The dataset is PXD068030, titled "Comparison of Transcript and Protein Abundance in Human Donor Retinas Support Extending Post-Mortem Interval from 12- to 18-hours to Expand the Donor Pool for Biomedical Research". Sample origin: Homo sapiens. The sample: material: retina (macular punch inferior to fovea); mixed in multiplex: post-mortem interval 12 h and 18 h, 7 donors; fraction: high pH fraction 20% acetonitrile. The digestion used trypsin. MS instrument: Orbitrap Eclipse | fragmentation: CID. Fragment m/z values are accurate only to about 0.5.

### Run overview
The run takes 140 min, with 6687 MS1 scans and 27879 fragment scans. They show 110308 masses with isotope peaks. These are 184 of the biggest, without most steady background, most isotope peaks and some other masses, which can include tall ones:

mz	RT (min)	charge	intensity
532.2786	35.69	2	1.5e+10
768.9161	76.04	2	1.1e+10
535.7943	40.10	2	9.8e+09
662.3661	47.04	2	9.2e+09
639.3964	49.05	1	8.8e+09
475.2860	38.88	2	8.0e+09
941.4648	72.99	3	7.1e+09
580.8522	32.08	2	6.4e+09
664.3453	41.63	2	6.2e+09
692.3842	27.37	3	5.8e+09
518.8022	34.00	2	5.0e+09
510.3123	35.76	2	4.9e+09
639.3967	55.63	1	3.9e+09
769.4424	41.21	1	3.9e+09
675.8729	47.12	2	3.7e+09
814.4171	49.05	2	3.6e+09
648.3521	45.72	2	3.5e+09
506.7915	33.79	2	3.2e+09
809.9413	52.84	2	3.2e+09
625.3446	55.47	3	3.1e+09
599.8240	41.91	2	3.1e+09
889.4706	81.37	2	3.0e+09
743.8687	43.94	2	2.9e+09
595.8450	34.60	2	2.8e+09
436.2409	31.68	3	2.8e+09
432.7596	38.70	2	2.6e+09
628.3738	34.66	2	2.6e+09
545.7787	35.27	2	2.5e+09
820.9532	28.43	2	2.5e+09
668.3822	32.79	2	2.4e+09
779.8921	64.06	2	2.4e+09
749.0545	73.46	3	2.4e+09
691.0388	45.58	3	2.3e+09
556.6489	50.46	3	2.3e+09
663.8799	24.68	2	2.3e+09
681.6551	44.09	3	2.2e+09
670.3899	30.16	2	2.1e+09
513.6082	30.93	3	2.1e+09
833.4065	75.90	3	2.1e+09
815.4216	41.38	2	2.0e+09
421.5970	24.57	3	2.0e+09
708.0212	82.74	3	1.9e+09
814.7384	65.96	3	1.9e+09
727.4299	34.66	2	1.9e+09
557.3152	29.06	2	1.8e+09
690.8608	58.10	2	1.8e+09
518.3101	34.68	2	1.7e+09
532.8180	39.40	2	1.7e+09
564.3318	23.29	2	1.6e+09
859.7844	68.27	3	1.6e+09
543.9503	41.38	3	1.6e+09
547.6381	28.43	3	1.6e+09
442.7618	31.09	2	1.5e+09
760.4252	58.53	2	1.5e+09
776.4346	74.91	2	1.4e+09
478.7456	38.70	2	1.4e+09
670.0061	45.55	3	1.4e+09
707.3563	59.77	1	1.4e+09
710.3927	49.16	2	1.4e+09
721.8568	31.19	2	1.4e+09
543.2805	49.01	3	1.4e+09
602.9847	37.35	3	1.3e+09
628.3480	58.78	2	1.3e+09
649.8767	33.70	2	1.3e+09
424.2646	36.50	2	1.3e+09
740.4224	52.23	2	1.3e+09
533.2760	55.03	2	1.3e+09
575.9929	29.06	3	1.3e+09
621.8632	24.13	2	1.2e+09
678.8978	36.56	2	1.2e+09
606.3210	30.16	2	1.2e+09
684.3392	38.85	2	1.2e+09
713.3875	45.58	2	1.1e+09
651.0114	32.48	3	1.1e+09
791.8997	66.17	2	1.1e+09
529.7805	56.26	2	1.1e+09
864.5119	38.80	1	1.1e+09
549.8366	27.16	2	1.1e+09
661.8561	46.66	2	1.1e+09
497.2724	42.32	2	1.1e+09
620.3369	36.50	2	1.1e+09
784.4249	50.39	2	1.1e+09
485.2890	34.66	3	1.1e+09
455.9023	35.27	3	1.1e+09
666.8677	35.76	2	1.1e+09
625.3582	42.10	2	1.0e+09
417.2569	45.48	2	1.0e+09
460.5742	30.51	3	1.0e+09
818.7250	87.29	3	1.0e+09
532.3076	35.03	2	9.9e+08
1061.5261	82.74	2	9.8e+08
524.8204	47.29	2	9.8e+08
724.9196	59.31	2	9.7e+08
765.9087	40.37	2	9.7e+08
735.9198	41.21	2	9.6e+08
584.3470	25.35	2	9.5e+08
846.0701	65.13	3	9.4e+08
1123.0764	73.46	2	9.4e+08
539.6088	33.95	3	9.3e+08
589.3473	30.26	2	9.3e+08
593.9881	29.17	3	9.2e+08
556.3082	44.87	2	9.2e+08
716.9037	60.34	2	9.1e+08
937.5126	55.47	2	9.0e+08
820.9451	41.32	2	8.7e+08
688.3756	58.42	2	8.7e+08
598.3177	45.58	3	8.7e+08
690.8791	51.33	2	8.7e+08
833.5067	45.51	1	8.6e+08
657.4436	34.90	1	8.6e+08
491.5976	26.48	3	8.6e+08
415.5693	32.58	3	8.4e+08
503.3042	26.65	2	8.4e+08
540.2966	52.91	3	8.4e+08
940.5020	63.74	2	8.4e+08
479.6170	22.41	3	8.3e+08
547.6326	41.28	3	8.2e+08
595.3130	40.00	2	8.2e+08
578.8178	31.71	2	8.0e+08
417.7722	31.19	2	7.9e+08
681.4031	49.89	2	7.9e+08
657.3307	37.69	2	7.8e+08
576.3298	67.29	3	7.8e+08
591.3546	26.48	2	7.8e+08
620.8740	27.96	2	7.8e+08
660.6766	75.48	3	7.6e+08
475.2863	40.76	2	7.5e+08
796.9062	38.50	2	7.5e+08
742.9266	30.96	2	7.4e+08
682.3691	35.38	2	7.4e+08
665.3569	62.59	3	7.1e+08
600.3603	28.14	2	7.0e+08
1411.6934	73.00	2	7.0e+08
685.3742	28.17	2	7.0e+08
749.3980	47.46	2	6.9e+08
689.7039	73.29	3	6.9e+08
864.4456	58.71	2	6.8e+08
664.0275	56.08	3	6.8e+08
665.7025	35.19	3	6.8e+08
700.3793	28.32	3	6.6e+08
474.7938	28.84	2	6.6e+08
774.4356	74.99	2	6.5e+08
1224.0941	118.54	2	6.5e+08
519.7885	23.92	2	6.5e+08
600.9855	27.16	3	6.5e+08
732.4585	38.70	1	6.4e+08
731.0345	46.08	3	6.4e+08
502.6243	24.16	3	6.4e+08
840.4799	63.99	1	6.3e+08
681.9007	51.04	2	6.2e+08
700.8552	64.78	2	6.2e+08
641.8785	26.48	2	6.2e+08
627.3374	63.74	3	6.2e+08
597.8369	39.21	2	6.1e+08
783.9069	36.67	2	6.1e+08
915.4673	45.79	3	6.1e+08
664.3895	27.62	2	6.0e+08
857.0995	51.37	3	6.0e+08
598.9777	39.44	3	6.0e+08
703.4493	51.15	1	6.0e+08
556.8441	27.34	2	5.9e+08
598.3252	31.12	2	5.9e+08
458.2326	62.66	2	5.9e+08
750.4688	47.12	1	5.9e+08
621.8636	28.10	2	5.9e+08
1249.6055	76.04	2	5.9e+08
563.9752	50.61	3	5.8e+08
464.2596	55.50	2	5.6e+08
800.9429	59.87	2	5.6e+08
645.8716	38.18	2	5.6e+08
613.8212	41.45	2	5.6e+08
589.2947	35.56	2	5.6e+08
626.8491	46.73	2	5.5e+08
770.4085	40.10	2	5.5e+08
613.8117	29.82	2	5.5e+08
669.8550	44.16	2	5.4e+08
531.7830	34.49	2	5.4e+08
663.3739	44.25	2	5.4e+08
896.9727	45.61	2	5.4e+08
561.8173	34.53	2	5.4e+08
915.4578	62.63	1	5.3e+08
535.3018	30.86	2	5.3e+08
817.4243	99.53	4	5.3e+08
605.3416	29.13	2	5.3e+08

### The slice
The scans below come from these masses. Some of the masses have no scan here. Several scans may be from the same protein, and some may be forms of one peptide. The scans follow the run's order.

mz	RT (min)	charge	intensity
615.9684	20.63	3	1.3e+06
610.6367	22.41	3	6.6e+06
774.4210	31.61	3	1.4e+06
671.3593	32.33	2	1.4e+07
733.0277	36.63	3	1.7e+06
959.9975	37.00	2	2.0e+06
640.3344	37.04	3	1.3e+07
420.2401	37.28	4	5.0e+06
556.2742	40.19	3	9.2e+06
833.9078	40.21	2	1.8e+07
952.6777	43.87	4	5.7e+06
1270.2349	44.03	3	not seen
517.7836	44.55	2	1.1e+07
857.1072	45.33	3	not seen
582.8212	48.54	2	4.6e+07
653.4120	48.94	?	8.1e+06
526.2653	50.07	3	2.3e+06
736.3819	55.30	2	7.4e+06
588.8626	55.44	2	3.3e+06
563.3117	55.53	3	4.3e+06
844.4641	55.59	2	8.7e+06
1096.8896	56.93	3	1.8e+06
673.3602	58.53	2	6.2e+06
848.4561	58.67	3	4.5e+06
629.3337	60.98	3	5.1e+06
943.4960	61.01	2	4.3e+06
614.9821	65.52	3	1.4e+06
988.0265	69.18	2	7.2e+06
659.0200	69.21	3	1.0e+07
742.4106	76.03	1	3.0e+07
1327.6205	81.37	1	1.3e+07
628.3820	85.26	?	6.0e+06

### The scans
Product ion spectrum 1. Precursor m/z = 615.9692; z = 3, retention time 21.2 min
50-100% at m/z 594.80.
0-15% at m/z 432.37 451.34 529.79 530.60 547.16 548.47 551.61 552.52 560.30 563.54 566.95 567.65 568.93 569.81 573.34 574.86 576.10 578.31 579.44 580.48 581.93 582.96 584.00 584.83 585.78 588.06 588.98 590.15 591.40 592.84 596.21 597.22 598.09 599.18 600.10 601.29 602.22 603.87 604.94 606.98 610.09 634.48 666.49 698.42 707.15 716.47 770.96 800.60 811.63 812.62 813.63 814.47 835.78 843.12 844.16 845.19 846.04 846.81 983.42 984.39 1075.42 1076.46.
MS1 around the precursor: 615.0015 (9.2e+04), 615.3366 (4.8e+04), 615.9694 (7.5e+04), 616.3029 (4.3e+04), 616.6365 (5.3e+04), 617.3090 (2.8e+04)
Possible peptides: {"[+304.2071]-QC[+57.0215]M[+15.9949]QDM[+15.9949]HQK[+304.2071]": "90%"}
Source protein: Phosducin (PDC, P20941)
Ions assigned: 432.37 is y4(2+), 451.34 is y1, 579.44 is y2, 580.48 is y2 13C, 983.42 is b5, 984.39 is b5 13C

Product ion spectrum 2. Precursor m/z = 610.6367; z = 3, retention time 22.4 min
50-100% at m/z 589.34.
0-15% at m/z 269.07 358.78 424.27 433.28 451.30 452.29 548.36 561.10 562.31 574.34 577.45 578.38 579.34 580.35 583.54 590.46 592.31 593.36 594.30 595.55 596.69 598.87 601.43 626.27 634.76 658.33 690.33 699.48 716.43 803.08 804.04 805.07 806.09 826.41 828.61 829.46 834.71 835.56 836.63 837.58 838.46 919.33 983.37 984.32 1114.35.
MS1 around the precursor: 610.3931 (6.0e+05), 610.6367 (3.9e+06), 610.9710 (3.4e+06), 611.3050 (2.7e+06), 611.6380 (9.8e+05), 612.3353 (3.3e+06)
Against scan 1, the neutral mass is about 16.00 Da lighter. Shared peaks include scan 1's b5 and y1. Moved by the same mass, divided by the ion's charge: that scan's y4(2+) to 424.27.
Possible peptides: {"[+304.2071]-QC[+57.0215]M[+15.9949]QDMHQK[+304.2071]": "98%"}
Source protein: Phosducin (PDC, P20941)
Ions assigned: 424.27 is y4(2+), 451.30 is y1, 626.27 is b7(2+), 983.37 is b5, 984.32 is b5 13C

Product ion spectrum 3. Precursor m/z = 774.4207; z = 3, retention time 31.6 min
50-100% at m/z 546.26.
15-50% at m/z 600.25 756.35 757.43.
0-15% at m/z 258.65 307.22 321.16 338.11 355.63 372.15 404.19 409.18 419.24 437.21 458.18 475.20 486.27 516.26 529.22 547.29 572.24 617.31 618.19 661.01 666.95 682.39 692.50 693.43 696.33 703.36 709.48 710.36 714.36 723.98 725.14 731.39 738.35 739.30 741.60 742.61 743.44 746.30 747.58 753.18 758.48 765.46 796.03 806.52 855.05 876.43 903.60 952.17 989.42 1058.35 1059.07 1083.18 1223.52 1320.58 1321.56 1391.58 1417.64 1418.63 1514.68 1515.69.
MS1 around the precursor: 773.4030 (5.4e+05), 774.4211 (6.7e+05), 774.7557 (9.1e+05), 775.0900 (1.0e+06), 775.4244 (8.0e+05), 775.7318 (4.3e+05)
Possible peptides: {"[+304.2071]-GGPPPPPPPPHNSGPPPPPAR": "99%"}
Source protein: Actin nucleation-promoting factor WASL (WASL, O00401)
Ions assigned: 307.22 is b4(2+), 419.24 is b2, 516.26 is b3, 617.31 is y6-NH3, 661.01 is y13(2+), 666.95 is b11(2+), 709.48 is y14(2+), 714.36 is y7-NH3, 723.98 is b12(2+), 731.39 is y7, 757.43 is y15(2+), 796.03 is b14(2+), 806.52 is y16(2+), 855.05 is y17(2+), 903.60 is y18(2+), 952.17 is y19(2+), 989.42 is y10, 1223.52 is y12, 1320.58 is y13, 1321.56 is y13 13C, 1417.64 is y14, 1418.63 is y14 13C, 1514.68 is y15

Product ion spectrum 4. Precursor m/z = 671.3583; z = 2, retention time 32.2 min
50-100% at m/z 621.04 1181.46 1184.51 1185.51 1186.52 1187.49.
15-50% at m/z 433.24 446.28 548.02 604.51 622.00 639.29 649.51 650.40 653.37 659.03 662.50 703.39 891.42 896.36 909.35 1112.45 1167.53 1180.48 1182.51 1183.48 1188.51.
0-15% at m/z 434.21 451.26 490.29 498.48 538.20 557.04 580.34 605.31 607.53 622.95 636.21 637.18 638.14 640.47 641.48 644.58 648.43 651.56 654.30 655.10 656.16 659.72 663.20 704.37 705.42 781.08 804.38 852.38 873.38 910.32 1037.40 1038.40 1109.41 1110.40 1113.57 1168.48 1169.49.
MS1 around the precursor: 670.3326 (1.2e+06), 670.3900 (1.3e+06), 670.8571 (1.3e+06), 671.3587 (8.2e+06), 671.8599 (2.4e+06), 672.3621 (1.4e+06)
Possible peptides: {"[+304.2071]-QGNVTSFER": "99%"}
Source protein: Magnesium transporter MRS2 homolog, mitochondrial (MRS2, Q9HD23)
Ions assigned: 433.24 is b1, 451.26 is y3, 490.29 is b2, 538.20 is y4, 639.29 is y5, 640.47 is y5 13C, 662.50 is parent-H2O(2+), 703.39 is b4, 704.37 is b4 13C, 804.38 is b5, 852.38 is y7, 873.38 is b6-H2O, 891.42 is b6, 909.35 is y8, 910.32 is y8 13C, 1167.53 is b8, 1168.48 is b8 13C

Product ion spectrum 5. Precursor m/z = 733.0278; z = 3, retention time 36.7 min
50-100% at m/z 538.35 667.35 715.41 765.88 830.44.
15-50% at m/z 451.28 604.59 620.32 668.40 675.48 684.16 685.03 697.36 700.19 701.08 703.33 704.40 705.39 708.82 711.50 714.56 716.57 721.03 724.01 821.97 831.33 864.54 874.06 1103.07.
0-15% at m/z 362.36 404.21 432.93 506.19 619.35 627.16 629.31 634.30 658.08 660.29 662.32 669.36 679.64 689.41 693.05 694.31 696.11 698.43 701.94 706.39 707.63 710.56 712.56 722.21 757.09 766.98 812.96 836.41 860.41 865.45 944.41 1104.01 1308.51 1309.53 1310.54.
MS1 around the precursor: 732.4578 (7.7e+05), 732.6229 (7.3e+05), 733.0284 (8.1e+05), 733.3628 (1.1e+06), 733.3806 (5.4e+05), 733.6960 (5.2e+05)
Possible peptides: {"[+304.2071]-NSPGGGGGSDYNYESK[+304.2071]": "99%"}
Source protein: Interleukin enhancer-binding factor 3 (ILF3, Q12906)
Ions assigned: 451.28 is y1, 506.19 is b2, 538.35 is y2, 660.29 is b4, 667.35 is y3, 668.40 is y3 13C, 684.16 is y9(2+) or b12(2+), 765.88 is b13(2+), 830.44 is y4, 874.06 is b15(2+), 944.41 is y5, 1309.53 is y8, 1310.54 is y8 13C

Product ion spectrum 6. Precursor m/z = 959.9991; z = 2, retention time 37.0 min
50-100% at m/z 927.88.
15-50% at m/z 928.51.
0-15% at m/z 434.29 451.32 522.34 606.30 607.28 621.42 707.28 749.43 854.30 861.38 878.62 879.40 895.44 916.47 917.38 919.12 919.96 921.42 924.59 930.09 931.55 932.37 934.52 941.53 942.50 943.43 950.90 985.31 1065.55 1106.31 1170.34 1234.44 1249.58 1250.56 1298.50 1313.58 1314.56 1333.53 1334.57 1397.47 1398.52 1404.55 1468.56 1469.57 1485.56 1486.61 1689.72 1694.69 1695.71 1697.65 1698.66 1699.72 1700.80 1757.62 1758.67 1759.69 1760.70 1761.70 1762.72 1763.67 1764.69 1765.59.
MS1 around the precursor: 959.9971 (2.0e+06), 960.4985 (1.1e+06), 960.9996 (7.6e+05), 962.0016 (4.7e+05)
Possible peptides: {"[+304.2071]-EGDTM[+15.9949]MGQQVAK[+304.2071]": "95%"}
Source protein: Prostaglandin reductase 1 (PTGR1, Q14914)
Ions assigned: 451.32 is y1, 522.34 is y2, 606.30 is b3, 607.28 is b3 13C, 621.42 is y3, 749.43 is y4, 934.52 is y6, 1065.55 is y7, 1170.34 is b8, 1298.50 is b9, 1313.58 is y9, 1314.56 is y9 13C, 1397.47 is b10, 1398.52 is b10 13C, 1468.56 is b11, 1469.57 is b11 13C, 1485.56 is y11, 1486.61 is y11 13C

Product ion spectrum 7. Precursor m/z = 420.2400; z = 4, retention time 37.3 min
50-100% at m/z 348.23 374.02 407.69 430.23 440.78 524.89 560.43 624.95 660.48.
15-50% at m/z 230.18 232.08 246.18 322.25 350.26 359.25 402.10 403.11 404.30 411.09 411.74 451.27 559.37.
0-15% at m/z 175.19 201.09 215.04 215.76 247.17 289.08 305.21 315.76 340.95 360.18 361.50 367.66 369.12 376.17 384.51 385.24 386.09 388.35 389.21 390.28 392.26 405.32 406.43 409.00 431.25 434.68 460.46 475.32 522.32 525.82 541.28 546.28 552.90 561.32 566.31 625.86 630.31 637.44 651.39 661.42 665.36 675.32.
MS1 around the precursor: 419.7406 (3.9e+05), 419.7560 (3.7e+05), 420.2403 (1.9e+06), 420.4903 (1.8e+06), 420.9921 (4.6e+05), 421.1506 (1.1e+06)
Possible peptides: {"[+304.2071]-VAVHHAEAEALAR": "99%"}
Source protein: Acyl-coenzyme A thioesterase MBLAC2 (MBLAC2, Q68D91)
Ions assigned: 175.19 is y1, 215.76 is y4(2+), 246.18 is y2, 315.76 is y6(2+), 350.26 is b7(3+), 359.25 is y3, 360.18 is y3 13C, 374.02 is b8(3+), 404.30 is b1, 405.32 is b1 13C, 430.23 is y4, 431.25 is y4 13C, 440.78 is b10(3+), 451.27 is b6-H2O(2+), 460.46 is b6(2+), 475.32 is b2, 524.89 is b7(2+), 541.28 is y5-H2O, 552.90 is y10(2+), 559.37 is y5, 560.43 is b8(2+), 624.95 is b9(2+), 630.31 is y6, 651.39 is b10-H2O(2+), 660.48 is b10(2+)

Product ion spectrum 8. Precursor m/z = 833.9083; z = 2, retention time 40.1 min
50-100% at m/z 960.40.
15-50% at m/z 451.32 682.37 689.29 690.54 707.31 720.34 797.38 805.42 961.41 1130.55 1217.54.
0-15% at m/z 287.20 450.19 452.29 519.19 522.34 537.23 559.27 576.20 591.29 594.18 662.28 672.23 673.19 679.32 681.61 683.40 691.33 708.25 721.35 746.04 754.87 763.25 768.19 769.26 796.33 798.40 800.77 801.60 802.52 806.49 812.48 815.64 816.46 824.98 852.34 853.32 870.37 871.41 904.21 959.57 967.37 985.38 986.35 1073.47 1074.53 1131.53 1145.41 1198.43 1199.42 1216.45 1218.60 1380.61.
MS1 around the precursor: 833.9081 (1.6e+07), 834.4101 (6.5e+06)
Possible peptides: {"TGQYSGIYDC[+57.0215]AK[+304.2071]": "99%"}
Source protein: Mitochondrial adenyl nucleotide antiporter SLC25A24 (SLC25A24, Q6NUK1)
Ions assigned: 287.20 is b3, 450.19 is b4, 451.32 is y1, 452.29 is y1 13C, 519.19 is b5-H2O, 522.34 is y2, 537.23 is b5, 576.20 is b6-H2O, 594.18 is b6, 679.32 is a7, 682.37 is y3, 683.40 is y3 13C, 689.29 is b7-H2O, 707.31 is b7, 708.25 is b7 13C, 754.87 is y10(2+), 797.38 is y4, 798.40 is y4 13C, 824.98 is parent-H2O(2+), 852.34 is b8-H2O, 870.37 is b8, 871.41 is b8 13C, 960.40 is y5, 961.41 is y5 13C, 967.37 is b9-H2O, 985.38 is b9, 986.35 is b9 13C, 1073.47 is y6, 1074.53 is y6 13C, 1130.55 is y7, 1131.53 is y7 13C, 1145.41 is b10, 1198.43 is b11-H2O, 1216.45 is b11, 1217.54 is y8, 1218.60 is y8 13C, 1380.61 is y9

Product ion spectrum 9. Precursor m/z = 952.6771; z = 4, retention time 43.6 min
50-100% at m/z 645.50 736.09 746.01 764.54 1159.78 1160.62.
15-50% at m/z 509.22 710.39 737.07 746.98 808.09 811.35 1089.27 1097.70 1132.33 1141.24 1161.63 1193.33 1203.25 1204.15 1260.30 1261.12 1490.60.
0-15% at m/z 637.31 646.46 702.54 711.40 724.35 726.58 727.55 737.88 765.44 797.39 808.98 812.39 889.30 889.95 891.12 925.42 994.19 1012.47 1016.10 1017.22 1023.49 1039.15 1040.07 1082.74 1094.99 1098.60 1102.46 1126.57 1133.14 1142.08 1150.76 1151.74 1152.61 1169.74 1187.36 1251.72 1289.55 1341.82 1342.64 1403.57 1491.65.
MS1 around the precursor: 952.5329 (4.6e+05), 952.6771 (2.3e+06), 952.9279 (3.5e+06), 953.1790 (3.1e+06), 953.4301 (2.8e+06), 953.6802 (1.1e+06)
Possible peptides: {"[+304.2071]-QGGYSQSNYNSPGSGQNYSGPPSSYQSSQGGYGR": "99%"}
Source protein: Interleukin enhancer-binding factor 3 (ILF3, Q12906)
Ions assigned: 509.22 is y5, 637.31 is y6, 645.50 is b9(2+), 710.39 is b4, 711.40 is b4 13C, 724.35 is y7, 736.09 is y14(2+), 746.01 is b11(2+), 764.54 is y15(2+), 797.39 is b5, 808.09 is y16(2+), 811.35 is y8, 812.39 is y8 13C, 889.30 is y17(2+), 925.42 is b6, 1012.47 is b7, 1016.10 is b17(2+), 1039.15 is y20(2+), 1082.74 is y21(2+), 1097.70 is b18(2+), 1102.46 is y10, 1126.57 is b8, 1141.24 is b19(2+), 1159.78 is y23(2+), 1169.74 is b20(2+), 1203.25 is y24(2+), 1260.30 is y25(2+), 1289.55 is b9, 1341.82 is y26(2+), 1403.57 is b10, 1490.60 is b11, 1491.65 is b11 13C

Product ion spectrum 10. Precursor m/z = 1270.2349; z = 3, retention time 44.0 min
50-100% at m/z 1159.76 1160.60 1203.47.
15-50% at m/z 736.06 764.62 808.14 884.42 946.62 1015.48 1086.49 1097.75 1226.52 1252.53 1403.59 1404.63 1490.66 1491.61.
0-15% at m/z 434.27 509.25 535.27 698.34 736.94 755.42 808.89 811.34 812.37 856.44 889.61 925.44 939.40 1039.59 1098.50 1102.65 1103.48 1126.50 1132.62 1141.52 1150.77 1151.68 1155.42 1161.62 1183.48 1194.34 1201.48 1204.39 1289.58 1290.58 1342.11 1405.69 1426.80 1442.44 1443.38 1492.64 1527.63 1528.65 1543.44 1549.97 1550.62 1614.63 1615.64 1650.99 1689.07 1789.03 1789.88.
Possible peptides: {"[+304.2071]-QGGYSQSNYNSPGSGQNYSGPPSSYQSSQGGYGR isolated at M+1": "65%", "[+304.2071]-QGGYSQSNYN[+0.9840]SPGSGQNYSGPPSSYQSSQGGYGR": "10%", "[+304.2071]-QGGYSQSNYNSPGSGQN[+0.9840]YSGPPSSYQSSQGGYGR": "5%"}
Source protein: Interleukin enhancer-binding factor 3 (ILF3, Q12906), if the peptide is right
Ions assigned, assuming the first: 434.27 is y4-H2O, 509.25 is y5, 736.06 is y14(2+), 764.62 is y15(2+), 808.14 is y16(2+), 811.34 is y8, 812.37 is y8 13C, 889.61 is y17(2+), 925.44 is b6, 939.40 is y9, 946.62 is y18(2+), 1097.75 is b18(2+), 1102.65 is y10 or y22-NH3(2+), 1126.50 is b8, 1159.76 is y23(2+), 1203.47 is y24(2+), 1289.58 is b9, 1290.58 is b9 13C, 1403.59 is b10, 1404.63 is b10 13C, 1442.44 is y28(2+), 1490.66 is b11, 1491.61 is b11 13C, 1527.63 is y15, 1549.97 is y30(2+), 1614.63 is y16, 1615.64 is y16 13C

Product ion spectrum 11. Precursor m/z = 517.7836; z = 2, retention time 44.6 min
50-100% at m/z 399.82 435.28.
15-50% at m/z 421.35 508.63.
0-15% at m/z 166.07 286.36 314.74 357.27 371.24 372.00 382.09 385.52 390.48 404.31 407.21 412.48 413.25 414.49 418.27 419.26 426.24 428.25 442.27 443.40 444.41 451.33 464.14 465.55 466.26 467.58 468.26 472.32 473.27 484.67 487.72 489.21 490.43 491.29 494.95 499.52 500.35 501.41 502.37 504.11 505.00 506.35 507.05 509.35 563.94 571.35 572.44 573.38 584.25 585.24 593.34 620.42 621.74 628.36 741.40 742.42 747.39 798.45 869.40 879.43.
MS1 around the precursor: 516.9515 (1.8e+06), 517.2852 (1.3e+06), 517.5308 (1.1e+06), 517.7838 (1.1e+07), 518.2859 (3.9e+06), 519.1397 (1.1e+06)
Possible peptides: {"[+304.2071]-HEGLGAF": "99%"}
Source protein: Mitochondrial adenyl nucleotide antiporter SLC25A24 (SLC25A24, Q6NUK1)
Ions assigned: 371.24 is b4(2+), 399.82 is b5(2+), 435.28 is b6(2+), 442.27 is b1, 508.63 is parent-H2O(2+), 571.35 is b2, 593.34 is y6, 628.36 is b3, 741.40 is b4, 742.42 is b4 13C, 798.45 is b5

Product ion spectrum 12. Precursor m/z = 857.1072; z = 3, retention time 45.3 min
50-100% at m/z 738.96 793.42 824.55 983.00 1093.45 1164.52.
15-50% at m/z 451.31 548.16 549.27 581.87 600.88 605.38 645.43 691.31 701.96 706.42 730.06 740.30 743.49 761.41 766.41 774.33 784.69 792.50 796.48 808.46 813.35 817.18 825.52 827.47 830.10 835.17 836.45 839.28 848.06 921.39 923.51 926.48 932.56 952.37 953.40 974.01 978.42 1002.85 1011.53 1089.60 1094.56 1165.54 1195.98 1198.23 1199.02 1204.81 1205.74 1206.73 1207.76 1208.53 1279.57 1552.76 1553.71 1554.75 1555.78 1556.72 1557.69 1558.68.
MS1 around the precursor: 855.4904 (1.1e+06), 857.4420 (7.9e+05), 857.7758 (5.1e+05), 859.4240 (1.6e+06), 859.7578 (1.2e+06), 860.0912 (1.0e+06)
Possible peptides: {"[+304.2071]-SQSLEEDFEGQATHTGPK[+304.2071]": "99%"}
Source protein: Phosducin (PDC, P20941)
Ions assigned: 451.31 is y1, 548.16 is y2, 600.88 is y9(2+), 605.38 is y3, 706.42 is y4, 738.96 is y11(2+), 796.48 is y12(2+), 813.35 is b12(2+), 923.51 is b14-H2O(2+), 926.48 is y6-H2O, 932.56 is b14(2+), 978.42 is b6, 983.00 is b15(2+), 1011.53 is b16(2+), 1089.60 is y17(2+), 1093.45 is b7, 1094.56 is b7 13C, 1554.75 is b11, 1555.78 is b11 13C

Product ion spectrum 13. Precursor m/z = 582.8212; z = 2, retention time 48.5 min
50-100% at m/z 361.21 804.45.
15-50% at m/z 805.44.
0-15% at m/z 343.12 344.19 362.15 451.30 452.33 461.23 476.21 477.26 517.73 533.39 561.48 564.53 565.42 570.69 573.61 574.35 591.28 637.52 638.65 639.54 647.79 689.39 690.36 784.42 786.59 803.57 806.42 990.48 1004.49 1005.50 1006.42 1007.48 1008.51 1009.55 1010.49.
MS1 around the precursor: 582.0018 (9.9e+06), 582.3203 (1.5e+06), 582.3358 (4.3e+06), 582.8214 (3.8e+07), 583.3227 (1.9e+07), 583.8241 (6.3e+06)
Possible peptides: {"[+304.2071]-GVIN[+0.9840]DWR": "99%"}
Source protein: Phosducin (PDC, P20941) (or a close relative)
Ions assigned: 344.19 is y2-NH3, 361.21 is y2, 461.23 is b2, 476.21 is y3, 477.26 is y3 13C, 574.35 is b3, 689.39 is b4, 690.36 is b4 13C, 804.45 is b5, 805.44 is b5 13C, 990.48 is b6

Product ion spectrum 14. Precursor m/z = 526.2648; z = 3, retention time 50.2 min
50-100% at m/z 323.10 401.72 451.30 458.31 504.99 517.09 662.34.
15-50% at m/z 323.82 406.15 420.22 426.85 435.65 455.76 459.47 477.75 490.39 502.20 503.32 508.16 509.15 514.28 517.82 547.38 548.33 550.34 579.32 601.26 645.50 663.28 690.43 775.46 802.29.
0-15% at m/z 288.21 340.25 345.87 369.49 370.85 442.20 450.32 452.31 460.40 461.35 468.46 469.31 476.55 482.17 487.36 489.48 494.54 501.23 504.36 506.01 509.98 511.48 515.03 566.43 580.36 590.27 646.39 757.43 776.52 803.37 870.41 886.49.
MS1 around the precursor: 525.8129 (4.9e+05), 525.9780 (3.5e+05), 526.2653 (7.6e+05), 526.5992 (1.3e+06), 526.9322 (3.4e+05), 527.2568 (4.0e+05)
Possible peptides: {"[+304.2071]-DLELPDMHM[+15.9949]R": "70%", "[+304.2071]-DLELPDM[+15.9949]HMR": "20%"}
Positional isomers that this scan does not fully resolve.
Source protein: Polyhomeotic-like protein 2 (PHC2, Q8IXK0)
Ions assigned, assuming the first: 401.72 is y6(2+), 420.22 is b1, 458.31 is y7(2+), 494.54 is b6(2+), 579.32 is y9(2+), 590.27 is y4, 662.34 is b3, 663.28 is b3 13C, 757.43 is b4-H2O, 775.46 is b4, 776.52 is b4 13C, 802.29 is y6, 803.37 is y6 13C

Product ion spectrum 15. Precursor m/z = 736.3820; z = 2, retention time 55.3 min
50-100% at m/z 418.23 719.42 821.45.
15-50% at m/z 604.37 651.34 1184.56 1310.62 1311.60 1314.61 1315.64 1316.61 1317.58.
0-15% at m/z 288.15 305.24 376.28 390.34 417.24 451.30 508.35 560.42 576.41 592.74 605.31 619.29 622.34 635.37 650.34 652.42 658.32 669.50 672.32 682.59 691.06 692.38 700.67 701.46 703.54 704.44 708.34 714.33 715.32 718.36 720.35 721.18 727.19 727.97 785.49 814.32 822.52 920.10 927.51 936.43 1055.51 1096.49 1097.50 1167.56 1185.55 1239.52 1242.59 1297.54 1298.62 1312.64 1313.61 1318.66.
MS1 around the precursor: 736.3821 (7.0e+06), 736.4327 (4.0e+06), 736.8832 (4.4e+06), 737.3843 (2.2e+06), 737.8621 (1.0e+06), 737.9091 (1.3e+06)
Possible peptides: {"[+304.2071]-AC[+57.0215]DYIQELR": "99%"}
Source protein: Upstream stimulatory factor 1 (USF1, P22415)
Ions assigned: 288.15 is y2, 376.28 is b1, 417.24 is y3, 508.35 is a2, 651.34 is b3, 652.42 is b3 13C, 658.32 is y5, 814.32 is b4, 821.45 is y6, 822.52 is y6 13C, 927.51 is b5, 936.43 is y7, 1055.51 is b6, 1096.49 is y8, 1097.50 is y8 13C, 1167.56 is b7-NH3, 1184.56 is b7, 1185.55 is b7 13C, 1297.54 is b8, 1298.62 is b8 13C

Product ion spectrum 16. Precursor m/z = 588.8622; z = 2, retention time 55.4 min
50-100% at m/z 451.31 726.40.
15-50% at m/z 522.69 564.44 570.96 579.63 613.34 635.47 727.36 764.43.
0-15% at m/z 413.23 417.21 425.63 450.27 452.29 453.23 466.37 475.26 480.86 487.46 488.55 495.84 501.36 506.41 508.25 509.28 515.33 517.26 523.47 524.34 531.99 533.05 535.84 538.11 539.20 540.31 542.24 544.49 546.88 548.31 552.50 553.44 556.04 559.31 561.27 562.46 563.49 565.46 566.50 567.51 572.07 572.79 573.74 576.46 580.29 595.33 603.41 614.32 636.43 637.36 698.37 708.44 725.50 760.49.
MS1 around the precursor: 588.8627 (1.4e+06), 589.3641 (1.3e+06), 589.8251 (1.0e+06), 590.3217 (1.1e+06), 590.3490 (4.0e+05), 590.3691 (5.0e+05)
Possible peptides: {"LADLEALK[+304.2071]": "50%", "IADIEALK[+304.2071]": "50%"}
Mass alone cannot separate the I and L versions.
Source protein: Ribonuclease H2 subunit A (RNASEH2A, O75792) (or a close relative)
Ions assigned, assuming the first: 413.23 is b4, 451.31 is y1, 452.29 is y1 13C, 542.24 is b5, 564.44 is y2, 565.46 is y2 13C, 595.33 is b6-H2O, 613.34 is b6, 614.32 is b6 13C, 635.47 is y3, 636.43 is y3 13C, 726.40 is b7, 727.36 is b7 13C, 764.43 is y4

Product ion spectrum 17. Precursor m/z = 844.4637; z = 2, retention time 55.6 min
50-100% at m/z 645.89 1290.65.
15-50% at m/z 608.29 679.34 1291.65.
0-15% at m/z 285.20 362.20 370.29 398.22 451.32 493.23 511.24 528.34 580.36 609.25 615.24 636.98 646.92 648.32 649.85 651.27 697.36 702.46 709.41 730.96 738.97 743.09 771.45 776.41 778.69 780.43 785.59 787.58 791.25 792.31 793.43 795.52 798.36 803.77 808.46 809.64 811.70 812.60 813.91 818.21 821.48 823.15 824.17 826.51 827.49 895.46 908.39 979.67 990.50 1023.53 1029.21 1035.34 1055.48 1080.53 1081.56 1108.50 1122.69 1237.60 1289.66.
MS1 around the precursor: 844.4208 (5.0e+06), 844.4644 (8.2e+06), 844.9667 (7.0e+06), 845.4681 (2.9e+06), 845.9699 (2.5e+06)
Possible peptides: {"NLGIPLGQDAEEK[+304.2071]": "99%"}
Source protein: Mitochondrial adenyl nucleotide antiporter SLC25A24 (SLC25A24, Q6NUK1)
Ions assigned: 285.20 is b3, 370.29 is a4, 398.22 is b4, 451.32 is y1, 580.36 is y2, 608.29 is b6, 609.25 is b6 13C, 645.89 is y9(2+), 702.46 is y10(2+), 709.41 is y3, 730.96 is y11(2+), 780.43 is y4, 787.58 is y12(2+), 895.46 is y5, 1023.53 is y6, 1080.53 is y7, 1081.56 is y7 13C, 1237.60 is b12, 1290.65 is y9, 1291.65 is y9 13C

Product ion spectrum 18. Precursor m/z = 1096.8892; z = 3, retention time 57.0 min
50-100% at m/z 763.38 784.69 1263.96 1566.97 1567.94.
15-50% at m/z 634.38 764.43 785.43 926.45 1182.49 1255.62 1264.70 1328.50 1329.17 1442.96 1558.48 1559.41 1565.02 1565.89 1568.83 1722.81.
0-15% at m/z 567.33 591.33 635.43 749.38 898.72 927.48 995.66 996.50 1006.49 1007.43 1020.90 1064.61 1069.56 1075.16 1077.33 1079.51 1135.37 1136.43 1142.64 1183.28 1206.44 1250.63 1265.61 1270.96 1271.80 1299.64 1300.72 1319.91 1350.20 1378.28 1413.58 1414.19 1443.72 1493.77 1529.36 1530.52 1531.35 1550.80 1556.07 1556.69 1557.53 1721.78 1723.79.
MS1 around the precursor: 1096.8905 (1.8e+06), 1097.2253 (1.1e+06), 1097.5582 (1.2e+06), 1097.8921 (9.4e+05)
Possible peptides: {"[+304.2071]-TGQGDYPLNNELDK[+304.2071]EQEDVASTTR": "99%"}
Source protein: E3 UFM1-protein ligase 1 (UFL1, O94874)
Ions assigned: 591.33 is b3, 634.38 is y6, 635.43 is y6 13C, 749.38 is y7, 763.38 is b5, 764.43 is b5 13C, 784.69 is y11(2+), 898.72 is y13(2+), 926.45 is b6, 927.48 is b6 13C, 1135.37 is y10, 1182.49 is y18(2+), 1250.63 is b9, 1263.96 is y19(2+), 1270.96 is b17(2+), 1328.50 is b18(2+), 1493.77 is b11, 1550.80 is y11-NH3, 1557.53 is b23(2+), 1567.94 is y11, 1568.83 is y11 13C, 1721.78 is b13, 1722.81 is b13 13C

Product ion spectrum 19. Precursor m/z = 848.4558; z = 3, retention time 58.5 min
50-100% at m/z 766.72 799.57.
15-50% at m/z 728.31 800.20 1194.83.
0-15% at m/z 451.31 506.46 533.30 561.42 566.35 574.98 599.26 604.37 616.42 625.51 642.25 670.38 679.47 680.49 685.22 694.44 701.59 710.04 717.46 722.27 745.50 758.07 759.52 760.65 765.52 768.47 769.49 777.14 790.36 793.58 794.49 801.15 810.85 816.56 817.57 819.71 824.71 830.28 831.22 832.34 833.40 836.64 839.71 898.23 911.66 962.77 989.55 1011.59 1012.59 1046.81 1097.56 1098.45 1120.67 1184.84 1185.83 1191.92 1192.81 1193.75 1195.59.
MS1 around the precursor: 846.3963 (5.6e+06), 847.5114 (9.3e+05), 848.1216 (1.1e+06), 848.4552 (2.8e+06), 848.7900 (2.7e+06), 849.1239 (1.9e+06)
Possible peptides: {"[+304.2071]-EVHVLEHTK[+304.2071]IEEEDVE": "99%"}
Source protein: Phosducin (PDC, P20941)
Ions assigned: 533.30 is b2, 599.26 is b10(3+), 642.25 is b11(3+) or a3, 670.38 is b3, 685.22 is b12(3+), 728.31 is b13(3+), 766.72 is y10(2+) or b14(3+), 769.49 is b4, 799.57 is b15(3+), 1011.59 is b6, 1012.59 is b6 13C

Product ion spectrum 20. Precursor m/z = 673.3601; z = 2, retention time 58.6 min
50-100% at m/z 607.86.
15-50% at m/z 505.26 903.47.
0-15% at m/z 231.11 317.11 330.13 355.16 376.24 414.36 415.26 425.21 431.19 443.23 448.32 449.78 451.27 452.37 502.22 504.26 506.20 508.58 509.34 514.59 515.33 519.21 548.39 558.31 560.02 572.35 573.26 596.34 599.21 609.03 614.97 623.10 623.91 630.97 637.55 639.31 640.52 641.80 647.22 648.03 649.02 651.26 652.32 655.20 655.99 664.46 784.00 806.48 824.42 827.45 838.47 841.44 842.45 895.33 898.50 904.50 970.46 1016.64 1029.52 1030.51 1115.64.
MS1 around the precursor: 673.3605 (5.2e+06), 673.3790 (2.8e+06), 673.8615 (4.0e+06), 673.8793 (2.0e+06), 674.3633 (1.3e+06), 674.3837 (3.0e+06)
Possible peptides: {"[+304.2071]-AEPPQAMNAL": "99%"}
Source protein: Interleukin enhancer-binding factor 3 (ILF3, Q12906)
Ions assigned: 317.11 is y3, 505.26 is b2, 506.20 is b2 13C, 664.46 is parent-H2O(2+), 824.42 is y8-NH3, 827.45 is b5, 841.44 is y8, 842.45 is y8 13C, 898.50 is b6, 1029.52 is b7, 1030.51 is b7 13C

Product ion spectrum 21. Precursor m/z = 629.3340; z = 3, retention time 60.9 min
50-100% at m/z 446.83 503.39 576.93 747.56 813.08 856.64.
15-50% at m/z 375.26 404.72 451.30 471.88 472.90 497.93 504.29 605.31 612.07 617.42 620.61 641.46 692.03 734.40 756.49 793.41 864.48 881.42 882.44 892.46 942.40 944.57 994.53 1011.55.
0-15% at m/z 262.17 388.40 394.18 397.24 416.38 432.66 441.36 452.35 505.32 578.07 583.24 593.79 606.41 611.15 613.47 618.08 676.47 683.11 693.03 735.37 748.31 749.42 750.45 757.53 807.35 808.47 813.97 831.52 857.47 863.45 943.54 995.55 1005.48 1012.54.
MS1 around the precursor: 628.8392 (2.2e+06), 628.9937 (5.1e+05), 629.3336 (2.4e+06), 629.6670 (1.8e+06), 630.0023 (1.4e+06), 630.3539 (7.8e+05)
Possible peptides: {"[+304.2071]-SGESQVLFETEISR": "99%"}
Source protein: Heat shock 70 kDa protein 13 (HSPA13, P48723)
Ions assigned: 262.17 is y2, 375.26 is y3, 441.36 is y7(2+), 446.83 is b6(2+), 497.93 is y8(2+), 503.39 is b7(2+), 504.29 is y4, 505.32 is y4 13C, 576.93 is b8(2+), 605.31 is y5, 641.46 is b9(2+), 692.03 is b10(2+), 734.40 is y6, 735.37 is y6 13C, 747.56 is b11-H2O(2+) or y13(2+), 756.49 is b11(2+), 793.41 is b5, 813.08 is b12(2+), 856.64 is b13(2+), 864.48 is a6 or y7-NH3, 881.42 is y7, 882.44 is y7 13C, 892.46 is b6, 994.53 is y8, 995.55 is y8 13C, 1005.48 is b7

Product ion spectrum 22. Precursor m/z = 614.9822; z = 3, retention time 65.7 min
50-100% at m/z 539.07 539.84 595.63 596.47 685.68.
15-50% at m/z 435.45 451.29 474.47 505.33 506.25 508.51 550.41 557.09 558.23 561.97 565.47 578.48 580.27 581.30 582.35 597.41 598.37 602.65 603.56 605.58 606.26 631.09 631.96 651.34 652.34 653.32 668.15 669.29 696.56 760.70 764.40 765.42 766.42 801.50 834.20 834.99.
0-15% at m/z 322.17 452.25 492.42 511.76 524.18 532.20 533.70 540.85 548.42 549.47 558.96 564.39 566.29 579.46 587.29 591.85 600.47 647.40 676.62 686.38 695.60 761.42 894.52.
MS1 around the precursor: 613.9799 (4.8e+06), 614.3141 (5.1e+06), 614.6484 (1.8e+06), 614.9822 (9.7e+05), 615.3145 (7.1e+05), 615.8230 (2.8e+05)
Possible peptides: {"[+304.2071]-SLPGC[+57.0215]QEIAEEFR isolated at M+3": "75%"}
Source protein: Polyhomeotic-like protein 2 (PHC2, Q8IXK0), if the peptide is right
Ions assigned: 322.17 is y2, 451.29 is y3, 452.25 is y3 13C, 474.47 is b6(2+), 505.33 is b2, 539.07 is b7(2+), 580.27 is y4, 595.63 is b8(2+), 631.09 is b9(2+), 651.34 is y5, 695.60 is b10(2+), 764.40 is y6

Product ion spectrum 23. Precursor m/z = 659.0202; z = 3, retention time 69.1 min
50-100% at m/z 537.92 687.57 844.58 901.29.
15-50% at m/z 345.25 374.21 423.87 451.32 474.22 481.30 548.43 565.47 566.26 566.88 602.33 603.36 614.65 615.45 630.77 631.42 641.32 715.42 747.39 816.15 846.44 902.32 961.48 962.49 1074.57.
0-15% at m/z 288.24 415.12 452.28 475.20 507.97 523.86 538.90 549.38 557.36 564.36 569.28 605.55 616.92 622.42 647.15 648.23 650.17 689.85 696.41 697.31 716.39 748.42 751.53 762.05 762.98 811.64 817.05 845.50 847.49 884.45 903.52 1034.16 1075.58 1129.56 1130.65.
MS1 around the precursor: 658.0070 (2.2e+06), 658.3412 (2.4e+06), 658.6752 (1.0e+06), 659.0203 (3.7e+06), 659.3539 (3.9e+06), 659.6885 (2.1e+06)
Possible peptides: {"[+304.2071]-NGDGVVDIGELQEGLR": "99%"}
Source protein: Mitochondrial adenyl nucleotide antiporter SLC25A24 (SLC25A24, Q6NUK1)
Ions assigned: 288.24 is y2, 345.25 is y3, 423.87 is b6(2+), 451.32 is y8(2+), 474.22 is y4, 475.20 is y4 13C, 507.97 is y9(2+), 537.92 is b8(2+), 565.47 is y10(2+), 566.26 is b9(2+), 602.33 is y5, 603.36 is y5 13C, 630.77 is b10(2+), 687.57 is b11(2+), 715.42 is y6, 716.39 is y6 13C, 747.39 is b5, 748.42 is b5 13C, 751.53 is b12(2+), 816.15 is b13(2+), 844.58 is b14(2+) or y7, 846.44 is b6, 847.49 is b6 13C, 884.45 is y8-NH3, 901.29 is b15(2+), 961.48 is b7, 962.49 is b7 13C, 1074.57 is b8, 1075.58 is b8 13C, 1129.56 is y10, 1130.65 is y10 13C

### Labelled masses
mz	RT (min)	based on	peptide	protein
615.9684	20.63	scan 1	[+304.2071]-QC[+57.0215]M[+15.9949]QDM[+15.9949]HQK[+304.2071]	PDC
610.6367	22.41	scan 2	[+304.2071]-QC[+57.0215]M[+15.9949]QDMHQK[+304.2071]	PDC
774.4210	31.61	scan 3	[+304.2071]-GGPPPPPPPPHNSGPPPPPAR	WASL
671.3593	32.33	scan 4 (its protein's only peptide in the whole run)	[+304.2071]-QGNVTSFER	MRS2 (rests on one peptide)
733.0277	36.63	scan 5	[+304.2071]-NSPGGGGGSDYNYESK[+304.2071]	ILF3
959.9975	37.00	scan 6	[+304.2071]-EGDTM[+15.9949]MGQQVAK[+304.2071]	PTGR1
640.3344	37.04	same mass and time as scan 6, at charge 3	[+304.2071]-EGDTM[+15.9949]MGQQVAK[+304.2071]	PTGR1
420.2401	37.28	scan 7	[+304.2071]-VAVHHAEAEALAR	MBLAC2
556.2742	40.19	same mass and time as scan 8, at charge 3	TGQYSGIYDC[+57.0215]AK[+304.2071]	SLC25A24
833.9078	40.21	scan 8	TGQYSGIYDC[+57.0215]AK[+304.2071]	SLC25A24
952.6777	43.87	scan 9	[+304.2071]-QGGYSQSNYNSPGSGQNYSGPPSSYQSSQGGYGR	ILF3
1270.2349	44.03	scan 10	[+304.2071]-QGGYSQSNYNSPGSGQNYSGPPSSYQSSQGGYGR isolated at M+1 (uncertain)	ILF3, if the peptide is right
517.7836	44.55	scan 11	[+304.2071]-HEGLGAF	SLC25A24
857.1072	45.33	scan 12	[+304.2071]-SQSLEEDFEGQATHTGPK[+304.2071]	PDC
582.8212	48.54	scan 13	[+304.2071]-GVIN[+0.9840]DWR	PDC (or a close relative)
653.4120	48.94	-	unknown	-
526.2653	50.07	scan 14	[+304.2071]-DLELPDMHM[+15.9949]R (site uncertain)	PHC2
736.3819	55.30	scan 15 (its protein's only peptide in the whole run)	[+304.2071]-AC[+57.0215]DYIQELR	USF1 (rests on one peptide)
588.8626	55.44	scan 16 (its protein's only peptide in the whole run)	LADLEALK[+304.2071] (I or L uncertain)	RNASEH2A (or a close relative) (rests on one peptide)
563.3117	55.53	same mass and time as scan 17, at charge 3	NLGIPLGQDAEEK[+304.2071]	SLC25A24
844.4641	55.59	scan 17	NLGIPLGQDAEEK[+304.2071]	SLC25A24
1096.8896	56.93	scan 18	[+304.2071]-TGQGDYPLNNELDK[+304.2071]EQEDVASTTR	UFL1
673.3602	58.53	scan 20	[+304.2071]-AEPPQAMNAL	ILF3
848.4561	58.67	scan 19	[+304.2071]-EVHVLEHTK[+304.2071]IEEEDVE	PDC
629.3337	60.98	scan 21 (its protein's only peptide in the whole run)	[+304.2071]-SGESQVLFETEISR	HSPA13 (rests on one peptide)
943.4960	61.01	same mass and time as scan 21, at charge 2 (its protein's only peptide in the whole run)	[+304.2071]-SGESQVLFETEISR	HSPA13 (rests on one peptide)
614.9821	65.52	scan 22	[+304.2071]-SLPGC[+57.0215]QEIAEEFR isolated at M+3 (uncertain)	PHC2, if the peptide is right
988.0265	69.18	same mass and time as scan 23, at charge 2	[+304.2071]-NGDGVVDIGELQEGLR	SLC25A24
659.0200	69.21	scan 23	[+304.2071]-NGDGVVDIGELQEGLR	SLC25A24
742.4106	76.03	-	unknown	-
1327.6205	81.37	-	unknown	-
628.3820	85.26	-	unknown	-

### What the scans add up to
- Scans 1, 2, 12, 13 and 19: 4 peptides of Phosducin (PDC, P20941). These scans cover residues 6-30, 96-104 and 231-246 of its 246 residues. 1 of the peptides could also come from a close relative.
- Scans 5, 9 and 20: 3 peptides of Interleukin enhancer-binding factor 3 (ILF3, Q12906). These scans cover residues 397-406, 791-806 and 850-883 of its 894 residues. Scan 10 may belong here too.
- Scans 8, 11, 17 and 23: 4 peptides of Mitochondrial adenyl nucleotide antiporter SLC25A24 (SLC25A24, Q6NUK1). These scans cover residues 34-62, 321-332 and 337-343 of its 477 residues.